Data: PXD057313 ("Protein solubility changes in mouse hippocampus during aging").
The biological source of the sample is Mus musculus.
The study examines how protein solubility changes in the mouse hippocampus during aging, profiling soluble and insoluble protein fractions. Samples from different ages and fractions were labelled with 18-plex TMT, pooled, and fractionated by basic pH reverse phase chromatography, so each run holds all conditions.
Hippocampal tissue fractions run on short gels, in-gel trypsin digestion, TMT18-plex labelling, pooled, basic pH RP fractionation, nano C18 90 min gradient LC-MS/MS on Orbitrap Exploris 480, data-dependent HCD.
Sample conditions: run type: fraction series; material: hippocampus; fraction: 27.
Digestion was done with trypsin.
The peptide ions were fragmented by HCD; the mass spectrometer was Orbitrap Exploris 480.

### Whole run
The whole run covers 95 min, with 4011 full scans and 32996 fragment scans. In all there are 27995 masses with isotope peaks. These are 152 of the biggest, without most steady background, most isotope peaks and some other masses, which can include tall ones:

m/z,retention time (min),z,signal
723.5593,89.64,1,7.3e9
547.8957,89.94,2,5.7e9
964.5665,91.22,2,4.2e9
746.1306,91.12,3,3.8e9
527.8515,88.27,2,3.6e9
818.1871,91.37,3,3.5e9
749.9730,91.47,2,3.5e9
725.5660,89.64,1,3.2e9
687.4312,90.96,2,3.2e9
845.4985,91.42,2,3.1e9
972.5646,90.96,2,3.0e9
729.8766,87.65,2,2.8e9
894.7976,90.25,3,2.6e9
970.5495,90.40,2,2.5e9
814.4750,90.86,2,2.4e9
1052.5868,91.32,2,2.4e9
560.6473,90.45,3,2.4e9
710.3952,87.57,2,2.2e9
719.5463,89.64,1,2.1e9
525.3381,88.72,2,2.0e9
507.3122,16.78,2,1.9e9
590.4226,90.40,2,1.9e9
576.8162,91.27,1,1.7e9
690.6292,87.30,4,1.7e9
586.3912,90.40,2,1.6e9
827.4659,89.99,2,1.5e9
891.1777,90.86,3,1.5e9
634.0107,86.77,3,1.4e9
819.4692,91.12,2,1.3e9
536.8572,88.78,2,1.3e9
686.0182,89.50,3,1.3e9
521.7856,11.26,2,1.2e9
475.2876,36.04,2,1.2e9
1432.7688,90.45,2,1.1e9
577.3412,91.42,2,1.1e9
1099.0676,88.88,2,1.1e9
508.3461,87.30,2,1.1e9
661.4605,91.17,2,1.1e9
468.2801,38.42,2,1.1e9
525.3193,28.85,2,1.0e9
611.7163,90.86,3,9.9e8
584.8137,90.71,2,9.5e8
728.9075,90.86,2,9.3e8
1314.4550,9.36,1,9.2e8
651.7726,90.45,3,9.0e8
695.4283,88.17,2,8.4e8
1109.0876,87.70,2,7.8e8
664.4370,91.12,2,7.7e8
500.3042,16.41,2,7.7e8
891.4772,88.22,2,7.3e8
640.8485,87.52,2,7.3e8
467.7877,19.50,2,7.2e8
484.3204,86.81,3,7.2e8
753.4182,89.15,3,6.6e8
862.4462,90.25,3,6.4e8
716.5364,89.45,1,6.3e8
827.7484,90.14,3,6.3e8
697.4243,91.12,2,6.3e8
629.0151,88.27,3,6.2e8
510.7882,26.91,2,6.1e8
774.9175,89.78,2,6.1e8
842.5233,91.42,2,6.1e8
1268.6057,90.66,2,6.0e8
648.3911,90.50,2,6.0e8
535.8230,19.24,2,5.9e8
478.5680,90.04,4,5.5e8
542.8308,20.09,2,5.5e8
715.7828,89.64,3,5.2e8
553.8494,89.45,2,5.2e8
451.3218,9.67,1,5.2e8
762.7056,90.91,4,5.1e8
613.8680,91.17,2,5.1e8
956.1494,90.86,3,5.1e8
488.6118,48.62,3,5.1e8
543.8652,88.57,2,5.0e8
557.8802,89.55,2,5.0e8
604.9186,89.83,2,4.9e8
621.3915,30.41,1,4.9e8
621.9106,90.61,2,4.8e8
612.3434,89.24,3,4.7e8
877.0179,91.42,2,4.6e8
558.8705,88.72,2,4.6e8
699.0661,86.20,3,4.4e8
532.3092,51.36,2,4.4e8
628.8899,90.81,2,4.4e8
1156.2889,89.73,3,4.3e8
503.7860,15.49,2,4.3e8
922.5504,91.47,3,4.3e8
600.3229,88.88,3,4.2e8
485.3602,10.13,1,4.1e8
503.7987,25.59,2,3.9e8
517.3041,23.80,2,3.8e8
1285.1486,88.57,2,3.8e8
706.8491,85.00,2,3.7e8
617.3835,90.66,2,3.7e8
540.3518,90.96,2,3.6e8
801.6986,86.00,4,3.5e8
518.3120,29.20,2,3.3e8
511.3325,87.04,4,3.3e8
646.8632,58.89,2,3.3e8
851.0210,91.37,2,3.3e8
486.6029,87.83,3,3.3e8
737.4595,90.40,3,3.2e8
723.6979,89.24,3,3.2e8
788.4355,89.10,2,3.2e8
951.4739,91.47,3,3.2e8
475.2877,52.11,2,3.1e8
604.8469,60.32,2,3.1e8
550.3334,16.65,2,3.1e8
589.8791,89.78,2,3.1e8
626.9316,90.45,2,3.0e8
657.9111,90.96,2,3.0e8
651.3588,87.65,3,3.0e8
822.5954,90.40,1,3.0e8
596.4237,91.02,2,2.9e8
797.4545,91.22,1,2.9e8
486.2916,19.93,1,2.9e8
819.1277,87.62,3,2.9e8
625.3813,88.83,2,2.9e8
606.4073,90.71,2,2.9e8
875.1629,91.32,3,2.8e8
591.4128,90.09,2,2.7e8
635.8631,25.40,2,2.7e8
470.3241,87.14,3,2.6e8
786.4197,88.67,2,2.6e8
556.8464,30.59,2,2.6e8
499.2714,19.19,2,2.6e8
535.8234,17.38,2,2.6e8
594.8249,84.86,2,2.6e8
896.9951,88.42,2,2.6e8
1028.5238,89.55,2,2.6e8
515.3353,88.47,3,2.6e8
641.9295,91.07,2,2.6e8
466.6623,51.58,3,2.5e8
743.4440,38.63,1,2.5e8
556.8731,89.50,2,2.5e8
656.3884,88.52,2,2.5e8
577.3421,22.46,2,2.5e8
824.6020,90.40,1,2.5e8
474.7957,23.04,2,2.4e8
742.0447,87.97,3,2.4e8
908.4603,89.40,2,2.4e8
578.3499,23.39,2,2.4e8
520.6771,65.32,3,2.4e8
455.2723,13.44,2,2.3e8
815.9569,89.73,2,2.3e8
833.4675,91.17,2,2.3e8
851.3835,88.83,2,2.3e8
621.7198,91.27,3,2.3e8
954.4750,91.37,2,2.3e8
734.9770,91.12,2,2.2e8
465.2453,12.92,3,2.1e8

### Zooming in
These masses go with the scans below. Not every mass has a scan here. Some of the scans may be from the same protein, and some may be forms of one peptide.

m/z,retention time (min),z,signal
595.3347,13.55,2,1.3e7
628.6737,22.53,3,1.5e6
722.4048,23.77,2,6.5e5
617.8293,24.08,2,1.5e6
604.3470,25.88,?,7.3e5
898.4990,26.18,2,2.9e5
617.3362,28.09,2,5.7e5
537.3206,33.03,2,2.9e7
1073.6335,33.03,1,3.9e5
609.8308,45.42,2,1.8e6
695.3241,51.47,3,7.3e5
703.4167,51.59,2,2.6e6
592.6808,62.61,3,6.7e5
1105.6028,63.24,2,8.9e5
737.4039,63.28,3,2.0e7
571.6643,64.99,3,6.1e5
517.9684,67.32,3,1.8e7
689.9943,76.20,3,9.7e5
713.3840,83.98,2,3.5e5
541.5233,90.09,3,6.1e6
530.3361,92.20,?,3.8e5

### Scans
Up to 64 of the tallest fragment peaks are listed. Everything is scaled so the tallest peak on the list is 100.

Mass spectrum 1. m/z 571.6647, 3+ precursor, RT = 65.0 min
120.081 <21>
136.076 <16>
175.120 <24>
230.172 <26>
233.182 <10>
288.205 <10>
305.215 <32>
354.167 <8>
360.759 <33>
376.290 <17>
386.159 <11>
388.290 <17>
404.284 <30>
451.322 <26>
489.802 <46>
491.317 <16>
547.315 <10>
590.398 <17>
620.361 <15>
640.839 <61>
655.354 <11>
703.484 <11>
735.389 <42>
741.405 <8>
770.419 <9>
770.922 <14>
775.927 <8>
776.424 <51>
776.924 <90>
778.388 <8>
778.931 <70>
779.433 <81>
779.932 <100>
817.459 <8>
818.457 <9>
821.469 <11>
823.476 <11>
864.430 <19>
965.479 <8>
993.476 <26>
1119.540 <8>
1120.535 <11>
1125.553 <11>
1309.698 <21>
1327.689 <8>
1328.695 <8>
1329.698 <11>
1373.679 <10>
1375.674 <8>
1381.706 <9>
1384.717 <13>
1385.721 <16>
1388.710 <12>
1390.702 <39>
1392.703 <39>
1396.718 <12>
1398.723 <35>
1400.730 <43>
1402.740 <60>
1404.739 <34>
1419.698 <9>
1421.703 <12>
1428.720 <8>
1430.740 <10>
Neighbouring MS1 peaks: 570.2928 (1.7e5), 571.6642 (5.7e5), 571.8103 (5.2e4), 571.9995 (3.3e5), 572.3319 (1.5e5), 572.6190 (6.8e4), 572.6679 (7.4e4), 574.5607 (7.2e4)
Match: (tmtpro)-VSEDEELRK(tmtpro) (very high)
Protein: Tudor and KH domain-containing protein (Tdrkh, Q80VL1)
Matched peaks: 451.322 -> y1, 360.759 -> y3 2+, 489.802 -> y5 2+, 547.315 -> y6 2+, 1309.698 -> y8, 655.354 -> y8 2+, 404.284 -> b1, 491.317 -> b2, 620.361 -> b3, 735.389 -> b4, 864.430 -> b5, 993.476 -> b6, 590.398 -> y2-NH3, 703.484 -> y3-NH3, 376.290 -> a1, 965.479 -> a6, 305.215 -> cleaved tag

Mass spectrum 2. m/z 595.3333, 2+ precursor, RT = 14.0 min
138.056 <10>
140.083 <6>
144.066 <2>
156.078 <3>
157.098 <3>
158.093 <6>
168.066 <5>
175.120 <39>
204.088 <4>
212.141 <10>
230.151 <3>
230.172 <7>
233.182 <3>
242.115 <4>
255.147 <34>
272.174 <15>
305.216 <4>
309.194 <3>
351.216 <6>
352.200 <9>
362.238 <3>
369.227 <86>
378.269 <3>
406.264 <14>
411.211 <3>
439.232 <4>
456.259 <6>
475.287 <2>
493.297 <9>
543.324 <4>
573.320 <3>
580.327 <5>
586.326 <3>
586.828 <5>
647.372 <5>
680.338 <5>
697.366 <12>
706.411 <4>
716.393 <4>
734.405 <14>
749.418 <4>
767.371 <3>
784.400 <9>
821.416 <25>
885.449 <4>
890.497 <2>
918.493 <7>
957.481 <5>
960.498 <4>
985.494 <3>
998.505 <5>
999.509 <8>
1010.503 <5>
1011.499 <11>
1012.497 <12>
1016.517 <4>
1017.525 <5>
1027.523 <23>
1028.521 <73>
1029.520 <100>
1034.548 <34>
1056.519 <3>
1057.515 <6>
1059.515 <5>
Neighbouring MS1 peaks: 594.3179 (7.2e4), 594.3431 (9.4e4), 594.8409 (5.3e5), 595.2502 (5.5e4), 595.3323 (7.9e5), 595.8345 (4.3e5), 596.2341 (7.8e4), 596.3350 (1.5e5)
Match: (tmtpro)-TSPGSPSPR (very high)
Protein: LIM domain only 7 (Lmo7, A0AAQ4VMW3)
Matched peaks: 175.120 -> y1, 272.174 -> y2, 456.259 -> y4, 697.366 -> y7, 784.400 -> y8, 406.264 -> b1, 493.297 -> b2, 647.372 -> b4, 734.405 -> b5, 918.493 -> b7, 158.093 -> y1-NH3, 255.147 -> y2-NH3, 439.232 -> y4-NH3, 680.338 -> y7-NH3, 767.371 -> y8-NH3, 475.287 -> b2-H2O, 716.393 -> b5-H2O, 378.269 -> a1, 706.411 -> a5, 890.497 -> a7, 586.326 -> prec-H2O 2+, 242.115 -> SPG internal, 305.216 -> cleaved tag, 586.828 -> prec-H2O 2+ isotope

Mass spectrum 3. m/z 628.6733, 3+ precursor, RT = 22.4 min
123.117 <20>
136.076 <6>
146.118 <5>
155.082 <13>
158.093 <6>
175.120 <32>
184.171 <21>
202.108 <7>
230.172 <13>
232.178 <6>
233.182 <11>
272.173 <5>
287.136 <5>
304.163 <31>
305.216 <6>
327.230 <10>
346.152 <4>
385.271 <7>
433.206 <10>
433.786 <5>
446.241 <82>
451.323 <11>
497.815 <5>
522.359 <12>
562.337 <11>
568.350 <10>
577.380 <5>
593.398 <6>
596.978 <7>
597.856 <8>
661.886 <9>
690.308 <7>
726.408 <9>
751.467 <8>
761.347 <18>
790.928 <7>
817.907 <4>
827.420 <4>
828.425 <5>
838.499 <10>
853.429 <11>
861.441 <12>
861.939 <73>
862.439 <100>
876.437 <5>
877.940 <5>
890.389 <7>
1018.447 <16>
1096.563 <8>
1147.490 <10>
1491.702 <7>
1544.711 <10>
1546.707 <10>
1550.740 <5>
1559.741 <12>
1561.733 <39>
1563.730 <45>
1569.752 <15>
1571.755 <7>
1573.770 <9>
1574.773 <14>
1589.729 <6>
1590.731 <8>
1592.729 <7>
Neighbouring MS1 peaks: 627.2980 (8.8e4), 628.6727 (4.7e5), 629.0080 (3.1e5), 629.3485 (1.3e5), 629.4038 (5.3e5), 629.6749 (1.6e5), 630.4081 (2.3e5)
Match: (tmtpro)-K(tmtpro)EQEAQEEER (very high)
Protein: LIM domain only 7 (Lmo7, A0AAQ4VMW3)
Matched peaks: 175.120 -> y1, 304.163 -> y2, 433.206 -> y3, 690.308 -> y5, 761.347 -> y6, 890.389 -> y7, 1018.447 -> y8, 1147.490 -> y9, 433.786 -> b2 2+, 497.815 -> b3 2+, 562.337 -> b4 2+, 597.856 -> b5 2+, 661.886 -> b6 2+, 726.408 -> b7 2+, 790.928 -> b8 2+, 158.093 -> y1-NH3, 287.136 -> y2-NH3, 305.216 -> cleaved tag

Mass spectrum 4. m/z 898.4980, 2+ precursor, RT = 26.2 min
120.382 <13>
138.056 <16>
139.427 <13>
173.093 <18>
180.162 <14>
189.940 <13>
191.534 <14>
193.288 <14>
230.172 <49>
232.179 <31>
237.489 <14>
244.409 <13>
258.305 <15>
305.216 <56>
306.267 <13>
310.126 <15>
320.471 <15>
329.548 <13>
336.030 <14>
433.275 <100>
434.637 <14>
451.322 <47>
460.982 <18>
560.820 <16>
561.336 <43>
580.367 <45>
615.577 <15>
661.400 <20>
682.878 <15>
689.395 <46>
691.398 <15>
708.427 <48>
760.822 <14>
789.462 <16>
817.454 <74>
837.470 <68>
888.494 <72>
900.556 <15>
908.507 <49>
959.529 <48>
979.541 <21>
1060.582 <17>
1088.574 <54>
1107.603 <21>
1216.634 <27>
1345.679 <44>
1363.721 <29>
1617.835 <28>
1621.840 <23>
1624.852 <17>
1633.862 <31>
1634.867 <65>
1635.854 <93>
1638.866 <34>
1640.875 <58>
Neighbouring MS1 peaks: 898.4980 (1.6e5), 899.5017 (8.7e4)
Match: (tmtpro)-QQQQAAEQEK(tmtpro) (very high)
Protein: Apoptosis-stimulating of p53 protein 2 (Tp53bp2, Q8CG79)
Matched peaks: 451.322 -> y1, 580.367 -> y2, 708.427 -> y3, 837.470 -> y4, 908.507 -> y5, 979.541 -> y6, 1107.603 -> y7, 1363.721 -> y9, 433.275 -> b1, 561.336 -> b2, 689.395 -> b3, 817.454 -> b4, 888.494 -> b5, 959.529 -> b6, 1088.574 -> b7, 1216.634 -> b8, 1345.679 -> b9, 691.398 -> y3-NH3, 661.400 -> a3, 789.462 -> a4, 1060.582 -> a7, 305.216 -> cleaved tag

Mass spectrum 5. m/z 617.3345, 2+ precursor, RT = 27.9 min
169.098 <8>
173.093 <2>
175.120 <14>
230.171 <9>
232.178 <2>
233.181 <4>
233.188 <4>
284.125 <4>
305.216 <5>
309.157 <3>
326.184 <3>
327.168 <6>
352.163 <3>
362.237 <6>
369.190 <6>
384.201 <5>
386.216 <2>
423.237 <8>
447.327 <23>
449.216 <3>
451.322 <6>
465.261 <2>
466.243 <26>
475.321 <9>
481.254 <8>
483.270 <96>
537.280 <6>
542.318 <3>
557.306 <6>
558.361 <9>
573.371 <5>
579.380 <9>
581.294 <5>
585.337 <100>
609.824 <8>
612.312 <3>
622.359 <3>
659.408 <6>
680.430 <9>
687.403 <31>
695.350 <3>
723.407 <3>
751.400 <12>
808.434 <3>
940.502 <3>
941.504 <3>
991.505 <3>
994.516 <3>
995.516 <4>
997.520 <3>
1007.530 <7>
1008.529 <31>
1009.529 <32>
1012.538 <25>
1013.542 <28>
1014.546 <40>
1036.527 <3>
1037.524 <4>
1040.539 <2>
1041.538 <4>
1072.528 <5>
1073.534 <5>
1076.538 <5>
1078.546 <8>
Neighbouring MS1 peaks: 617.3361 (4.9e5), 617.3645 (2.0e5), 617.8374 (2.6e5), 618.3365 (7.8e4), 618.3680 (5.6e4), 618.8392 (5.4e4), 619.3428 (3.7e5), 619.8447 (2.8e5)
Match: (tmtpro)-GIM(ox)EPPNR (very high)
Protein: Capping protein inhibiting regulator of actin like (Cracdl, E9Q3M9)
Matched peaks: 175.120 -> y1, 386.216 -> y3, 483.270 -> y4, 612.312 -> y5, 362.237 -> b1, 475.321 -> b2, 622.359 -> b3, 751.400 -> b4, 369.190 -> y3-NH3, 465.261 -> y4-H2O, 466.243 -> y4-NH3, 695.350 -> y6-CH4SO, 808.434 -> y7-CH4SO, 558.361 -> b3-CH4SO, 687.403 -> b4-CH4SO, 1041.538 -> b7-H2O, 447.327 -> a2, 723.407 -> a4, 585.337 -> prec-CH4SO 2+, 309.157 -> PPN internal, 305.216 -> cleaved tag

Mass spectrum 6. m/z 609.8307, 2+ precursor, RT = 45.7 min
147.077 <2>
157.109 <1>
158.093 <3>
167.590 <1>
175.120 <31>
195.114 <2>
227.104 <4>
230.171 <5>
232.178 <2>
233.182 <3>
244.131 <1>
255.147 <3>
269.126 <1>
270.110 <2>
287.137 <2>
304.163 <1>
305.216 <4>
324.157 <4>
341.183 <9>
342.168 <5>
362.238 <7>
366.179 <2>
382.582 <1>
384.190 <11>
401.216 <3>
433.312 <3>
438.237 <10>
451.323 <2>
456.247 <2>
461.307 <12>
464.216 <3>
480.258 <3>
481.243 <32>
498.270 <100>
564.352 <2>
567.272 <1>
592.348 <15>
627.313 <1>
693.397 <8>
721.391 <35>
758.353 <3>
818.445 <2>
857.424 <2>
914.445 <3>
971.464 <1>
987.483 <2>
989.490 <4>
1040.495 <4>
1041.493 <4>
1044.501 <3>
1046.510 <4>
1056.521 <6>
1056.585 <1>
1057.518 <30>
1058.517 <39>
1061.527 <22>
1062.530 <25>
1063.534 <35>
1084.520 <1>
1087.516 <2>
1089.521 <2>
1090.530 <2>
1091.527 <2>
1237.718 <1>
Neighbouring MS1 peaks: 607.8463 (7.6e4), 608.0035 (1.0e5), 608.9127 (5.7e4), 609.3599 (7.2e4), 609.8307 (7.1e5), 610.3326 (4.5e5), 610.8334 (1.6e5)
Match: (tmtpro)-GVMEPPER (very high)
Protein: Capping protein inhibiting regulator of actin like (Cracdl, E9Q3M9)
Matched peaks: 175.120 -> y1, 304.163 -> y2, 401.216 -> y3, 498.270 -> y4, 627.313 -> y5, 758.353 -> y6, 857.424 -> y7, 362.238 -> b1, 461.307 -> b2, 592.348 -> b3, 721.391 -> b4, 818.445 -> b5, 157.109 -> y1-H2O, 158.093 -> y1-NH3, 287.137 -> y2-NH3, 384.190 -> y3-NH3, 480.258 -> y4-H2O, 481.243 -> y4-NH3, 433.312 -> a2, 564.352 -> a3, 693.397 -> a4, 195.114 -> PP internal, 227.104 -> EP internal, 324.157 -> EPP internal, 305.216 -> cleaved tag

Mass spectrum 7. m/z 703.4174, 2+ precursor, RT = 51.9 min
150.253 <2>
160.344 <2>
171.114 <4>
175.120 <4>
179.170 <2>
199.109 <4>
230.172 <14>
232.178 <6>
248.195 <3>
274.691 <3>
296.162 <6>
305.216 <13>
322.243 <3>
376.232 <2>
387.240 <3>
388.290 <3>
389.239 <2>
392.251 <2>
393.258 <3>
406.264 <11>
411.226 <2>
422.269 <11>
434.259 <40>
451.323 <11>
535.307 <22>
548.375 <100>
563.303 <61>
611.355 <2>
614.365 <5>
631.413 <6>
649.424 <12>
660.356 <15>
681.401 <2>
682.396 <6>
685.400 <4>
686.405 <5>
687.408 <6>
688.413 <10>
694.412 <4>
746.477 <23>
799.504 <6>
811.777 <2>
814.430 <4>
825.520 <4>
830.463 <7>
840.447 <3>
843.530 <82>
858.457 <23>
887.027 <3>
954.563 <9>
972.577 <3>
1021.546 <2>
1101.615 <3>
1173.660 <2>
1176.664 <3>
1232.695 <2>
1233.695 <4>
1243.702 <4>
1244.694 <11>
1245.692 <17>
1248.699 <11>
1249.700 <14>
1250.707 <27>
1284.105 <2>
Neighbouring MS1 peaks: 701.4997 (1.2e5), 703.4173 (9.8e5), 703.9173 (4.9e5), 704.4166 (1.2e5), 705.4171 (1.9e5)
Match: (tmtpro)-EEPPTPK(tmtpro) (very high)
Protein: Formin-like protein 1 (Fmnl1, Q9JL26)
Matched peaks: 451.323 -> y1, 548.375 -> y2, 649.424 -> y3, 746.477 -> y4, 843.530 -> y5, 422.269 -> y5 2+, 972.577 -> y6, 434.259 -> b1, 563.303 -> b2, 660.356 -> b3, 858.457 -> b5, 631.413 -> y3-H2O, 825.520 -> y5-H2O, 954.563 -> y6-H2O, 840.447 -> b5-H2O, 406.264 -> a1, 535.307 -> a2, 830.463 -> a5, 694.412 -> prec-H2O 2+, 171.114 -> PT-CO internal, 199.109 -> PT internal, 296.162 -> PPT internal, 305.216 -> cleaved tag

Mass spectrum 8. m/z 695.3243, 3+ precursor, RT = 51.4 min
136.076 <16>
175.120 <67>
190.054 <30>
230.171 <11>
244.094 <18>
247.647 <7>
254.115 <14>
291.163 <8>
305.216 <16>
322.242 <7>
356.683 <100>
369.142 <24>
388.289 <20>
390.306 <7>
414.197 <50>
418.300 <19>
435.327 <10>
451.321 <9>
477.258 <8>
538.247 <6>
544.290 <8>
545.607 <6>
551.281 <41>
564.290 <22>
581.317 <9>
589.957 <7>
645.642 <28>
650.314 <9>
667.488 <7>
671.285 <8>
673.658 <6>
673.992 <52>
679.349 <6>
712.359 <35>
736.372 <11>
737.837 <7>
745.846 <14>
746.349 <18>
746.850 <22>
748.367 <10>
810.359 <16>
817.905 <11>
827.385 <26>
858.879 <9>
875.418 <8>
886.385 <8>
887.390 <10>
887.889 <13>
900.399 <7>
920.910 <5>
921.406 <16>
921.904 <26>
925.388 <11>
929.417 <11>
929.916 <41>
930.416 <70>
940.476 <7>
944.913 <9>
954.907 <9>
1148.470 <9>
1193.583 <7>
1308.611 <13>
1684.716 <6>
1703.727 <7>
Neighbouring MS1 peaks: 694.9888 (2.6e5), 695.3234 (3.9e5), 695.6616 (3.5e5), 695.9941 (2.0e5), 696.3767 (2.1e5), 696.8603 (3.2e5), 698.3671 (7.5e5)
Match: (ac)-M(ox)QDYNK(tmtpro)DDMSYRR (very high)
Protein: LIM domain only 7 (Lmo7, A0AAQ4VMW3)
Matched peaks: 175.120 -> y1, 247.647 -> y3 2+, 581.317 -> y4, 291.163 -> y4 2+, 712.359 -> y5, 356.683 -> y5 2+, 827.385 -> y6, 414.197 -> y6 2+, 551.281 -> y10 3+, 190.054 -> b1, 477.258 -> y3-NH3, 564.290 -> y4-NH3, 810.359 -> y6-NH3, 925.388 -> y7-NH3, 679.349 -> y8-NH3 2+, 736.372 -> y9-NH3 2+, 817.905 -> y10-NH3 2+, 875.418 -> y11-NH3 2+, 254.115 -> b2-CH4SO, 369.142 -> b3-CH4SO, 1193.583 -> b7-CH4SO, 1308.611 -> b8-CH4SO, 673.992 -> prec-CH4SO 3+, 538.247 -> MSYR internal, 136.076 -> immonium Y, 305.216 -> cleaved tag

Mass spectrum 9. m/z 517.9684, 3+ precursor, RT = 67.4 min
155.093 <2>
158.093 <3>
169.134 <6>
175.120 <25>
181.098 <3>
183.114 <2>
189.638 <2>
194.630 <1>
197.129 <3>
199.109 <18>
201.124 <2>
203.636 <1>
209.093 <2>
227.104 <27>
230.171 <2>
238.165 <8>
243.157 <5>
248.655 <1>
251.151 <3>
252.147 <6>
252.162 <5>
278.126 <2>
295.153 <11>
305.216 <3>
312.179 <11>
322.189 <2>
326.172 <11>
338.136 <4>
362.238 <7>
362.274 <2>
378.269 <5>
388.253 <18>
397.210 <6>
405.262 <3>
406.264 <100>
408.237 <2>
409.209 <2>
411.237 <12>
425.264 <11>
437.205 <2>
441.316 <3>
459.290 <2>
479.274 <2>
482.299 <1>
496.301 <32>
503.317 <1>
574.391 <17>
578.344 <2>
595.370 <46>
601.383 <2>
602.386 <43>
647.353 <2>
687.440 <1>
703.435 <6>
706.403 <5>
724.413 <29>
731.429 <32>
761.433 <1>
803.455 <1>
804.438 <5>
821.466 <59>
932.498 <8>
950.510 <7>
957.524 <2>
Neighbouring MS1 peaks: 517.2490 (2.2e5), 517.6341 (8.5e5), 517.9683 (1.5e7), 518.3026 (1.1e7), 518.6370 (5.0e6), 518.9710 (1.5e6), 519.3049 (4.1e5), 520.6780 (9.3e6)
Match: (tmtpro)-TPVEPEVAIHR (very high)
Protein: Small ribosomal subunit protein uS10 (Rps20, P60867)
Matched peaks: 175.120 -> y1, 312.179 -> y2, 425.264 -> y3, 496.301 -> y4, 248.655 -> y4 2+, 595.370 -> y5, 724.413 -> y6, 821.466 -> y7, 411.237 -> y7 2+, 950.510 -> y8, 406.264 -> b1, 503.317 -> b2, 602.386 -> b3, 731.429 -> b4, 957.524 -> b6, 158.093 -> y1-NH3, 295.153 -> y2-NH3, 408.237 -> y3-NH3, 479.274 -> y4-NH3, 578.344 -> y5-NH3, 706.403 -> y6-H2O, 803.455 -> y7-H2O, 804.438 -> y7-NH3, 932.498 -> y8-H2O, 378.269 -> a1, 574.391 -> a3, 703.435 -> a4, 169.134 -> PV-CO internal, 197.129 -> PV internal, 199.109 -> EP-CO internal, 209.093 -> EP-H2O internal, 227.104 -> EP internal, 251.151 -> IH internal, 322.189 -> AIH internal, 326.172 -> PVE internal, 397.210 -> PEVA internal, 647.353 -> PEVAIH internal, 305.216 -> cleaved tag

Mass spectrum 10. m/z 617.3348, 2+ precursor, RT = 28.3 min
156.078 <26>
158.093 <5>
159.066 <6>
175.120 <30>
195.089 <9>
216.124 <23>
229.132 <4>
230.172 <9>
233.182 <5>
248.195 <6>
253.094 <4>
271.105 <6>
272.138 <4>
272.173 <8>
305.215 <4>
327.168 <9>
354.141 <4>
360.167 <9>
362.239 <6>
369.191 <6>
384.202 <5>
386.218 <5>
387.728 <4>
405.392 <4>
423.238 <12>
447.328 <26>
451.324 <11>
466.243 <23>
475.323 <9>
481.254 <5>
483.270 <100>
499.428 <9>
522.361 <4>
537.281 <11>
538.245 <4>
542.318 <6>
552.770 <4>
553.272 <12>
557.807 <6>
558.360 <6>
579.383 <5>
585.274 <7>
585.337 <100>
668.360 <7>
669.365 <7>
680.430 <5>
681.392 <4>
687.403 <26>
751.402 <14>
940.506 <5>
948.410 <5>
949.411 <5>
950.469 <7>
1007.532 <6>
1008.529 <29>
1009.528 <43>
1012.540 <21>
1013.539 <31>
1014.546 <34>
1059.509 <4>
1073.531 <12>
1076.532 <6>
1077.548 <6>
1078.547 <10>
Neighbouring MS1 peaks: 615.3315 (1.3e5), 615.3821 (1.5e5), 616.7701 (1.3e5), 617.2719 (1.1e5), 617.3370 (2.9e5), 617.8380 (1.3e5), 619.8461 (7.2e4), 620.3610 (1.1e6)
Same precursor as scan 5 and at about the same time. Shared peaks include scan 5's b1, b2, b4, y1, y3 and y4.
Match: (tmtpro)-GIM(ox)EPPNR (very high)
Protein: Capping protein inhibiting regulator of actin like (Cracdl, E9Q3M9)
Matched peaks: 175.120 -> y1, 386.218 -> y3, 483.270 -> y4, 362.239 -> b1, 475.323 -> b2, 751.402 -> b4, 158.093 -> y1-NH3, 272.138 -> y2-NH3, 369.191 -> y3-NH3, 466.243 -> y4-NH3, 558.360 -> b3-CH4SO, 687.403 -> b4-CH4SO, 447.328 -> a2, 585.337 -> prec-CH4SO 2+, 305.215 -> cleaved tag

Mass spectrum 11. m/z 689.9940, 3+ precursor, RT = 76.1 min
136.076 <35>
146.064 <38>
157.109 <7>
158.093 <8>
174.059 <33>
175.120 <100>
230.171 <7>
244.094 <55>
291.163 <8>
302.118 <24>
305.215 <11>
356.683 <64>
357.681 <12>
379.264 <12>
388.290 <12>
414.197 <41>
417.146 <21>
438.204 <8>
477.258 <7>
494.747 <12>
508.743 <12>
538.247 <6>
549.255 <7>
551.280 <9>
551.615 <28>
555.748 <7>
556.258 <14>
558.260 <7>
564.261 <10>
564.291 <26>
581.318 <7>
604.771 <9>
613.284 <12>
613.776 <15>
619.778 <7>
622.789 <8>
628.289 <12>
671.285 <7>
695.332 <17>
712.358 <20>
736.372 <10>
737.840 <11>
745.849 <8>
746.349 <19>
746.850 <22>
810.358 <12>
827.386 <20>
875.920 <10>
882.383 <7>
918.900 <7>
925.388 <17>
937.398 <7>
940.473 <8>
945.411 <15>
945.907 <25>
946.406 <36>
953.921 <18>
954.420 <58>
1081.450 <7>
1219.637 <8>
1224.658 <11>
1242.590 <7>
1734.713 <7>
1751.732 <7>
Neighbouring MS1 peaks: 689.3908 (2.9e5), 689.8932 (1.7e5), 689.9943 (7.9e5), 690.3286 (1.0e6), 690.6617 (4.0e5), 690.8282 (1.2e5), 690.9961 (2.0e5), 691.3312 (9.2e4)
Compared with scan 8, this peptide measures about 15.99 Da lighter. The peaks in common include that scan's y1, y4, y4 2+, y5, y5 2+, y6, y6 2+ and y10 3+. Shifted by that mass: that scan's b1 to 174.059.
Match: (ac)-MQDYNK(tmtpro)DDMSYRR (very high)
Protein: LIM domain only 7 (Lmo7, A0AAQ4VMW3)
Matched peaks: 175.120 -> y1, 581.318 -> y4, 291.163 -> y4 2+, 712.358 -> y5, 356.683 -> y5 2+, 827.386 -> y6, 414.197 -> y6 2+, 551.280 -> y10 3+, 174.059 -> b1, 302.118 -> b2, 417.146 -> b3, 157.109 -> y1-H2O, 158.093 -> y1-NH3, 477.258 -> y3-NH3, 564.291 -> y4-NH3, 695.332 -> y5-NH3, 810.358 -> y6-NH3, 925.388 -> y7-NH3, 736.372 -> y9-NH3 2+, 146.064 -> a1, 244.094 -> QD internal, 538.247 -> MSYR internal, 136.076 -> immonium Y, 305.215 -> cleaved tag

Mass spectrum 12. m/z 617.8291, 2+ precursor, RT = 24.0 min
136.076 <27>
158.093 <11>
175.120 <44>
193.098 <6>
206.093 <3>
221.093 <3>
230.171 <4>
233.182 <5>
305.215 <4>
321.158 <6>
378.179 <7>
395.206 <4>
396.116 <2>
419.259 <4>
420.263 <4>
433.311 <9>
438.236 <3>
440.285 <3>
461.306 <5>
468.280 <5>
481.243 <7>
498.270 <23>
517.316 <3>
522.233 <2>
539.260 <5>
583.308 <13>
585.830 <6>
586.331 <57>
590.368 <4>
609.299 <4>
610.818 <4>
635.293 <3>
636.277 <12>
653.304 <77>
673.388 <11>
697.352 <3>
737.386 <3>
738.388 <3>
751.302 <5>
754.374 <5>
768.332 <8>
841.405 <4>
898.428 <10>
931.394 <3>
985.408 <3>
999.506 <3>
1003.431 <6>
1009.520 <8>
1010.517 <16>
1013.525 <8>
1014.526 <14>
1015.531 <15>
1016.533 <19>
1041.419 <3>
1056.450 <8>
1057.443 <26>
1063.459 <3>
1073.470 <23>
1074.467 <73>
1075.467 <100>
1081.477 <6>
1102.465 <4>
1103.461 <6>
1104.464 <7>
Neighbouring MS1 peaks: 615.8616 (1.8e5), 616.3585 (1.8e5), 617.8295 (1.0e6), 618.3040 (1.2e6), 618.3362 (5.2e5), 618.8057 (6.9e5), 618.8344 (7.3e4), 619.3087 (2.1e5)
Against scan 6, the neutral mass is about 16.00 Da heavier. Shared peaks include that scan's b2, y1 and y4. Shifted by that mass: scan 6's b4 to 737.386.
Match: (tmtpro)-GVM(ox)EPPER (high)
Protein: Capping protein inhibiting regulator of actin like (Cracdl, E9Q3M9)
Matched peaks: 175.120 -> y1, 498.270 -> y4, 461.306 -> b2, 737.386 -> b4, 158.093 -> y1-NH3, 481.243 -> y4-NH3, 673.388 -> b4-CH4SO, 433.311 -> a2, 609.299 -> prec-NH3 2+, 305.215 -> cleaved tag
Probably mixed in: (tmtpro)-YDNGSGYR (2+, m/z 618.31): 395.206 -> y3, 539.260 -> y5, 583.308 -> b2, 653.304 -> y6, 697.352 -> b3, 754.374 -> b4, 768.332 -> y7, 841.405 -> b5, 898.428 -> b6

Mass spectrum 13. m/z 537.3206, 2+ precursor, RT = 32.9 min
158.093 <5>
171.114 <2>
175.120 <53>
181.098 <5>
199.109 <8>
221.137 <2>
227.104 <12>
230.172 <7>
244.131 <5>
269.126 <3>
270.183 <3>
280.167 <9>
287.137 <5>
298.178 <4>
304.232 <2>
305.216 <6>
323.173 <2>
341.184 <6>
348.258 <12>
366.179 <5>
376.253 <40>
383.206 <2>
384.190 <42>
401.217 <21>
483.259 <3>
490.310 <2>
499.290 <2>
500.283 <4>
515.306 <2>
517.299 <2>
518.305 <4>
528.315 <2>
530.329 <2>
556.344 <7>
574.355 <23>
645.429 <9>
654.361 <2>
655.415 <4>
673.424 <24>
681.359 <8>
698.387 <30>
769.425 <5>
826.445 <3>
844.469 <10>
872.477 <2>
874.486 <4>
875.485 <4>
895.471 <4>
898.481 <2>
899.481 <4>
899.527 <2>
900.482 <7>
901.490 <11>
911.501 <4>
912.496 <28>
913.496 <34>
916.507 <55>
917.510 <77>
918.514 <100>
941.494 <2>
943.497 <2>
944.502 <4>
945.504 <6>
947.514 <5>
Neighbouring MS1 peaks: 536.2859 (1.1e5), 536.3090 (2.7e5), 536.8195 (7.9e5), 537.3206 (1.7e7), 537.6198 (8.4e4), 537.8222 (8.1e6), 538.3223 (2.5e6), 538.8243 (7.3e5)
Match: (tmtpro)-APTVPER (high)
Protein: Microtubule-associated protein 6 (Map6, Q7TSJ2)
Matched peaks: 175.120 -> y1, 401.217 -> y3, 500.283 -> y4, 698.387 -> y6, 376.253 -> b1, 574.355 -> b3, 673.424 -> b4, 899.527 -> b6, 158.093 -> y1-NH3, 287.137 -> y2-NH3, 383.206 -> y3-H2O, 384.190 -> y3-NH3, 483.259 -> y4-NH3, 681.359 -> y6-NH3, 341.184 -> y6-NH3 2+, 556.344 -> b3-H2O, 655.415 -> b4-H2O, 348.258 -> a1, 645.429 -> a4, 528.315 -> prec-H2O 2+, 280.167 -> PTV-H2O internal, 298.178 -> PTV internal, 305.216 -> cleaved tag

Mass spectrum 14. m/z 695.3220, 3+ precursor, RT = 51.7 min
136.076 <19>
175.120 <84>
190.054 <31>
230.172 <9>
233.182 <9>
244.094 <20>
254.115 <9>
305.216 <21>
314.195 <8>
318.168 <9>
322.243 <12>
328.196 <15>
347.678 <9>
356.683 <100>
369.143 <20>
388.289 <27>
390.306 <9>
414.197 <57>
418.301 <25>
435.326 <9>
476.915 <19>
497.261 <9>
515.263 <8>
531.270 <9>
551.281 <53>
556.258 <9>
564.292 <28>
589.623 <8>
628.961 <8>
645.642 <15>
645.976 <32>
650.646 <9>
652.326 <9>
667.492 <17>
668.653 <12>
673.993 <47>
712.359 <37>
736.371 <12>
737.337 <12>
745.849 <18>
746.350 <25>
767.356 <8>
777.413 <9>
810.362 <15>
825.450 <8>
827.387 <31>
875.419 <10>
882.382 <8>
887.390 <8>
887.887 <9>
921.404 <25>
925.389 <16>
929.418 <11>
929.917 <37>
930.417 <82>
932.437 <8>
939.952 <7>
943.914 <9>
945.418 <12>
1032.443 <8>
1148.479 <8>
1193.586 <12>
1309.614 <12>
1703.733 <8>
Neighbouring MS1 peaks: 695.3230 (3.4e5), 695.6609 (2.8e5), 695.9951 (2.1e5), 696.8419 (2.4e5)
Same precursor as scan 8 and at about the same time. Recurring here: that scan's b1, y1, y5, y5 2+, y6, y6 2+ and y10 3+.
Match: (ac)-M(ox)QDYNK(tmtpro)DDMSYRR (moderate)
Protein: LIM domain only 7 (Lmo7, A0AAQ4VMW3), if the peptide is right
Matched peaks: 175.120 -> y1, 712.359 -> y5, 356.683 -> y5 2+, 827.387 -> y6, 414.197 -> y6 2+, 551.281 -> y10 3+, 589.623 -> y11 3+, 190.054 -> b1, 314.195 -> y2-NH3, 564.292 -> y4-NH3, 347.678 -> y5-H2O 2+, 810.362 -> y6-NH3, 925.389 -> y7-NH3, 736.371 -> y9-NH3 2+, 875.419 -> y11-NH3 2+, 254.115 -> b2-CH4SO, 369.143 -> b3-CH4SO, 1193.586 -> b7-CH4SO, 673.993 -> prec-CH4SO 3+, 777.413 -> NK(tmtpro)DD internal, 825.450 -> DYNK(tmtpro) internal, 136.076 -> immonium Y, 305.216 -> cleaved tag

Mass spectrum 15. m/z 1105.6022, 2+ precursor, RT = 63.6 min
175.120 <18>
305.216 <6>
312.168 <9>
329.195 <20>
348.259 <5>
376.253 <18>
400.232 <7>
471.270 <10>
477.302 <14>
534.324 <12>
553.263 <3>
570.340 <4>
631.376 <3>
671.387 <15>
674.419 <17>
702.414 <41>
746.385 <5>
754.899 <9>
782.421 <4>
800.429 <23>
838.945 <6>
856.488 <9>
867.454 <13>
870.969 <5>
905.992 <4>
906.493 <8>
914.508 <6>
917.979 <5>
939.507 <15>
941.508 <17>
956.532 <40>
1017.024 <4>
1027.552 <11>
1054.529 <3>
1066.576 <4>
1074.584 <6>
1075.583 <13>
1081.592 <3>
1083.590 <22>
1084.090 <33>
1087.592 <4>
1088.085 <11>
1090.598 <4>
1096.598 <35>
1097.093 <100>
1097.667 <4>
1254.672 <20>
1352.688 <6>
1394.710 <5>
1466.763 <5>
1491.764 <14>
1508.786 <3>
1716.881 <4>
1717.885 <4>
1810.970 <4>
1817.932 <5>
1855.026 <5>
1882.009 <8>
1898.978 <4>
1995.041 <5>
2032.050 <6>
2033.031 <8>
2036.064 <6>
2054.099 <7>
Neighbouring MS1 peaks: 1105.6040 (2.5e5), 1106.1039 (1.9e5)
Match: (tmtpro)-ATGPAPGPSVDRETVAAPGR (very high)
Protein: Microtubule-associated protein 6 (Map6, Q7TSJ2)
Matched peaks: 175.120 -> y1, 329.195 -> y3, 400.232 -> y4, 471.270 -> y5, 570.340 -> y6, 671.387 -> y7, 800.429 -> y8, 956.532 -> y9, 1508.786 -> y15, 754.899 -> y15 2+, 838.945 -> y17 2+, 867.454 -> y18 2+, 917.979 -> y19 2+, 376.253 -> b1, 477.302 -> b2, 534.324 -> b3, 631.376 -> b4, 702.414 -> b5, 856.488 -> b7, 1254.672 -> b11, 1810.970 -> b16, 905.992 -> b16 2+, 1882.009 -> b17, 941.508 -> b17 2+, 312.168 -> y3-NH3, 782.421 -> y8-H2O, 939.507 -> y9-NH3, 1054.529 -> y10-NH3, 1394.710 -> y14-NH3, 1491.764 -> y15-NH3, 746.385 -> y15-NH3 2+, 1716.881 -> y18-NH3, 1817.932 -> y19-NH3, 348.259 -> a1, 674.419 -> a5, 1096.598 -> prec-H2O 2+, 1097.093 -> prec-NH3 2+, 553.263 -> PGPSVD internal, 305.216 -> cleaved tag, 906.493 -> b16 2+ isotope, 1717.885 -> y18-NH3 isotope

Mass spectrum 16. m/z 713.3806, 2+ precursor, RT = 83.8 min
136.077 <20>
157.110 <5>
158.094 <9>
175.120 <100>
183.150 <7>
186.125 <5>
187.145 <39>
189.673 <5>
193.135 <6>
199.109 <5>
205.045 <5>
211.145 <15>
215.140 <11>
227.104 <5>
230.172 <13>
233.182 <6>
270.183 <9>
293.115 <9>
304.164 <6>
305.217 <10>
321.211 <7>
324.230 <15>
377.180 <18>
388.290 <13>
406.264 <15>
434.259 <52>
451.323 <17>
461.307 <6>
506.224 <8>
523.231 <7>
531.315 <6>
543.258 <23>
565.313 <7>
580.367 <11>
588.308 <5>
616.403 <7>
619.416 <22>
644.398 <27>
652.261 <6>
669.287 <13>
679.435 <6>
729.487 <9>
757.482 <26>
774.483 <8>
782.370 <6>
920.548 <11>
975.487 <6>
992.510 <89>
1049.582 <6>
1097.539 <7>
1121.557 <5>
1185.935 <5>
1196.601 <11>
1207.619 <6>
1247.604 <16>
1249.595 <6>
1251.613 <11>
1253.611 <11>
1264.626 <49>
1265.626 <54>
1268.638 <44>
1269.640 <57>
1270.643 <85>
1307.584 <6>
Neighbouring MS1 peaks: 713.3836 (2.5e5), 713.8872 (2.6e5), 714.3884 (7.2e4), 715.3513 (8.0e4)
Match: (tmtpro)-EPLIYESDR (high)
Protein: Formin-like protein 1 (Fmnl1, Q9JL26)
Matched peaks: 175.120 -> y1, 377.180 -> y3, 506.224 -> y4, 669.287 -> y5, 782.370 -> y6, 992.510 -> y8, 434.259 -> b1, 531.315 -> b2, 644.398 -> b3, 757.482 -> b4, 920.548 -> b5, 1049.582 -> b6, 157.110 -> y1-H2O, 158.094 -> y1-NH3, 652.261 -> y5-NH3, 975.487 -> y8-NH3, 406.264 -> a1, 616.403 -> a3, 729.487 -> a4, 324.230 -> PLI internal, 136.077 -> immonium Y, 305.217 -> cleaved tag

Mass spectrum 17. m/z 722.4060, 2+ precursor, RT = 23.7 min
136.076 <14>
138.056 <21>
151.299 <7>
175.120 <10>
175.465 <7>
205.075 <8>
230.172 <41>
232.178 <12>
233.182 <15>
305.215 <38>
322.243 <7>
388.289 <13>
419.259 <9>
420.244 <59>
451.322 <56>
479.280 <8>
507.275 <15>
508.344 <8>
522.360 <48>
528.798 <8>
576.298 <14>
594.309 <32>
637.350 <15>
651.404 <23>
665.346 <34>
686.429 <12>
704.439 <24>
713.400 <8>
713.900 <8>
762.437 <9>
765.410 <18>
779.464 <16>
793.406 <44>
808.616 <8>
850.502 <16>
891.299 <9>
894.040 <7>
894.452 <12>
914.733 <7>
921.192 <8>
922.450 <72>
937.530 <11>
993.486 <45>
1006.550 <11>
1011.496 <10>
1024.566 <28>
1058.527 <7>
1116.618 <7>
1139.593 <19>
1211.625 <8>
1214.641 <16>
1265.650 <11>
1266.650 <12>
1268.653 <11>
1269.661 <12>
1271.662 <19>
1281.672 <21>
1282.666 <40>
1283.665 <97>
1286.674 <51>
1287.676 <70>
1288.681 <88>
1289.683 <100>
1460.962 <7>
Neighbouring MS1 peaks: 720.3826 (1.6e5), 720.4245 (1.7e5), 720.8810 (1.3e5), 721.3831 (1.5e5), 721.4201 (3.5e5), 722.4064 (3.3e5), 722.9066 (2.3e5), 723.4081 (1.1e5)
Match: (tmtpro)-DSSAQEAK(tmtpro) (very high)
Protein: Capping protein inhibiting regulator of actin like (Cracdl, E9Q3M9)
Matched peaks: 451.322 -> y1, 522.360 -> y2, 651.404 -> y3, 779.464 -> y4, 850.502 -> y5, 937.530 -> y6, 1024.566 -> y7, 420.244 -> b1, 507.275 -> b2, 594.309 -> b3, 665.346 -> b4, 793.406 -> b5, 922.450 -> b6, 993.486 -> b7, 762.437 -> y4-NH3, 1006.550 -> y7-H2O, 576.298 -> b3-H2O, 479.280 -> a2, 637.350 -> a4, 765.410 -> a5, 894.452 -> a6, 713.400 -> prec-H2O 2+, 305.215 -> cleaved tag, 713.900 -> prec-H2O 2+ isotope

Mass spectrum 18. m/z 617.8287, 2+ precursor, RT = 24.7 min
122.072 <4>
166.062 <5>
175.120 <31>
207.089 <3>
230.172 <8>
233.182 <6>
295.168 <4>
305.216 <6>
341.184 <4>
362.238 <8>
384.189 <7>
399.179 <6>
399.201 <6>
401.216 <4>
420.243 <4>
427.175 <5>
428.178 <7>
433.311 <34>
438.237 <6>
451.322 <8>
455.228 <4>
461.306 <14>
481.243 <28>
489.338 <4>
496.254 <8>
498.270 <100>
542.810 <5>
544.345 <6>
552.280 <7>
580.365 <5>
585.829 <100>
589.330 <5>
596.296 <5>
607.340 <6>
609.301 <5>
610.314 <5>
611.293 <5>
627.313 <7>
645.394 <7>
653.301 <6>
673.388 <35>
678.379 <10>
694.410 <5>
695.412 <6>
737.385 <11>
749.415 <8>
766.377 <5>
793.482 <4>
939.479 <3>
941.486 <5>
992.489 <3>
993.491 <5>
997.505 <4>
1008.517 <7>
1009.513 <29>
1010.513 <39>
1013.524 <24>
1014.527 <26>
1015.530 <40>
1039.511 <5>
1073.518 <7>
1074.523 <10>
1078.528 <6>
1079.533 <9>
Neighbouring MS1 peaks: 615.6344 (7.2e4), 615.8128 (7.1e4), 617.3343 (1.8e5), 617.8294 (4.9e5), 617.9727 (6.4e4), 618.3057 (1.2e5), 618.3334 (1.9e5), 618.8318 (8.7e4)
The same precursor as scan 12. Shared peaks include that scan's b2, b4, y1 and y4.
Match: (tmtpro)-GVM(ox)EPPER (very high)
Protein: Capping protein inhibiting regulator of actin like (Cracdl, E9Q3M9)
Matched peaks: 175.120 -> y1, 401.216 -> y3, 498.270 -> y4, 627.313 -> y5, 362.238 -> b1, 461.306 -> b2, 737.385 -> b4, 384.189 -> y3-NH3, 481.243 -> y4-NH3, 544.345 -> b3-CH4SO, 673.388 -> b4-CH4SO, 433.311 -> a2, 585.829 -> prec-CH4SO 2+, 305.216 -> cleaved tag

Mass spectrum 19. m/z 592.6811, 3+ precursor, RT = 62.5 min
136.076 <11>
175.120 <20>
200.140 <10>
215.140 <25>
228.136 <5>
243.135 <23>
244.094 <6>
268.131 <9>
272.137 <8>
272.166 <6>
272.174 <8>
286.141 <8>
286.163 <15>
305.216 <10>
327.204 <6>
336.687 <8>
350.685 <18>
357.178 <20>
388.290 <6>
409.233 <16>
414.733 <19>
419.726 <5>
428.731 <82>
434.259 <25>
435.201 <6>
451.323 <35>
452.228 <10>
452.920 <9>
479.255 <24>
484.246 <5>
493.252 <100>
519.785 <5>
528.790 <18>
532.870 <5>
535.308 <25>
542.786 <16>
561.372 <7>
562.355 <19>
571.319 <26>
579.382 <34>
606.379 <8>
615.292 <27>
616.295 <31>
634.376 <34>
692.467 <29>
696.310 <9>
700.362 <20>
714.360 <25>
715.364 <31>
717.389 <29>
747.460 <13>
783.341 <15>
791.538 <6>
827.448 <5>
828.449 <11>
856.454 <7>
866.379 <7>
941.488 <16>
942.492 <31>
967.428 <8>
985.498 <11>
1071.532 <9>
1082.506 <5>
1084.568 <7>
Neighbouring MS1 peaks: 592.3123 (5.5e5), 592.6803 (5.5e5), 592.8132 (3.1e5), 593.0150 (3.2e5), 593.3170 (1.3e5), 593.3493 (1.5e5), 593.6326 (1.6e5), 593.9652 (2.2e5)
Match: (tmtpro)-EHEREVIQK(tmtpro) (low); else (tmtpro)-EHEREVLQK(tmtpro) (low)
Protein: Stathmin-4 (Stmn4, P63042) (or a close relative)
Matched peaks, assuming the first: 451.323 -> y1, 579.382 -> y2, 692.467 -> y3, 791.538 -> y4, 434.259 -> b1, 571.319 -> b2, 286.163 -> b2 2+, 700.362 -> b3, 350.685 -> b3 2+, 856.454 -> b4, 428.731 -> b4 2+, 985.498 -> b5, 493.252 -> b5 2+, 1084.568 -> b6, 542.786 -> b6 2+, 561.372 -> y2-H2O, 562.355 -> y2-NH3, 419.726 -> b4-H2O 2+, 484.246 -> b5-H2O 2+, 305.216 -> cleaved tag
Probably mixed in: (tmtpro)-ETVITM(ox)SGDDHPR (3+, m/z 593.29): 175.120 -> y1, 272.174 -> y2, 409.233 -> y3, 535.308 -> b2, 634.376 -> b3, 696.310 -> y6, 747.460 -> b4, 783.341 -> y7

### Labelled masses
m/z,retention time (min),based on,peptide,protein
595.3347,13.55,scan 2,(tmtpro)-TSPGSPSPR,Lmo7
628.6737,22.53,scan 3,(tmtpro)-K(tmtpro)EQEAQEEER,Lmo7
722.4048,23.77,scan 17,(tmtpro)-DSSAQEAK(tmtpro),Cracdl
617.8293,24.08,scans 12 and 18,(tmtpro)-GVM(ox)EPPER,Cracdl
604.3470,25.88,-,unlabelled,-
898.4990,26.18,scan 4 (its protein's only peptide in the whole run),(tmtpro)-QQQQAAEQEK(tmtpro),Tp53bp2 (rests on one peptide)
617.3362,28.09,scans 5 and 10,(tmtpro)-GIM(ox)EPPNR,Cracdl
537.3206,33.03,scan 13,(tmtpro)-APTVPER,Map6
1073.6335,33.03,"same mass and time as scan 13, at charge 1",(tmtpro)-APTVPER,Map6
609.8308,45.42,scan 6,(tmtpro)-GVMEPPER,Cracdl
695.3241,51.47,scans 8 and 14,(ac)-M(ox)QDYNK(tmtpro)DDMSYRR,Lmo7
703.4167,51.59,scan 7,(tmtpro)-EEPPTPK(tmtpro),Fmnl1
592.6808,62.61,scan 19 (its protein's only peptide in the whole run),(tmtpro)-EHEREVIQK(tmtpro) (I or L uncertain),Stmn4 (or a close relative) (rests on one peptide)
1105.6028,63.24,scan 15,(tmtpro)-ATGPAPGPSVDRETVAAPGR,Map6
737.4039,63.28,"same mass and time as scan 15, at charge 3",(tmtpro)-ATGPAPGPSVDRETVAAPGR,Map6
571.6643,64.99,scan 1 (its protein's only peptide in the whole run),(tmtpro)-VSEDEELRK(tmtpro),Tdrkh (rests on one peptide)
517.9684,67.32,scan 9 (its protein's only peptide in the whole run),(tmtpro)-TPVEPEVAIHR,Rps20 (rests on one peptide)
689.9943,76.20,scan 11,(ac)-MQDYNK(tmtpro)DDMSYRR,Lmo7
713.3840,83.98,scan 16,(tmtpro)-EPLIYESDR,Fmnl1
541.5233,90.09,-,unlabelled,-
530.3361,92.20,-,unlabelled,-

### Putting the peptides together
- Scans 2, 3, 8 and 11: 3 peptides of LIM domain only 7 (Lmo7, A0AAQ4VMW3). These scans cover residues 234-246, 1356-1365 and 1612-1620 of its 1713 residues. Scan 14 may belong here too.
- Scans 5, 6, 10, 12, 17 and 18: 3 peptides of Capping protein inhibiting regulator of actin like (Cracdl, E9Q3M9). These scans cover residues 455-462, 644-651 and 905-912 of its 1175 residues.
- Scans 7 and 16: 2 peptides of Formin-like protein 1 (Fmnl1, Q9JL26). These scans cover residues 1014-1020 and 1043-1051 of its 1094 residues.
- Scans 13 and 15: 2 peptides of Microtubule-associated protein 6 (Map6, Q7TSJ2). These scans cover residues 78-97 and 731-737 of its 906 residues.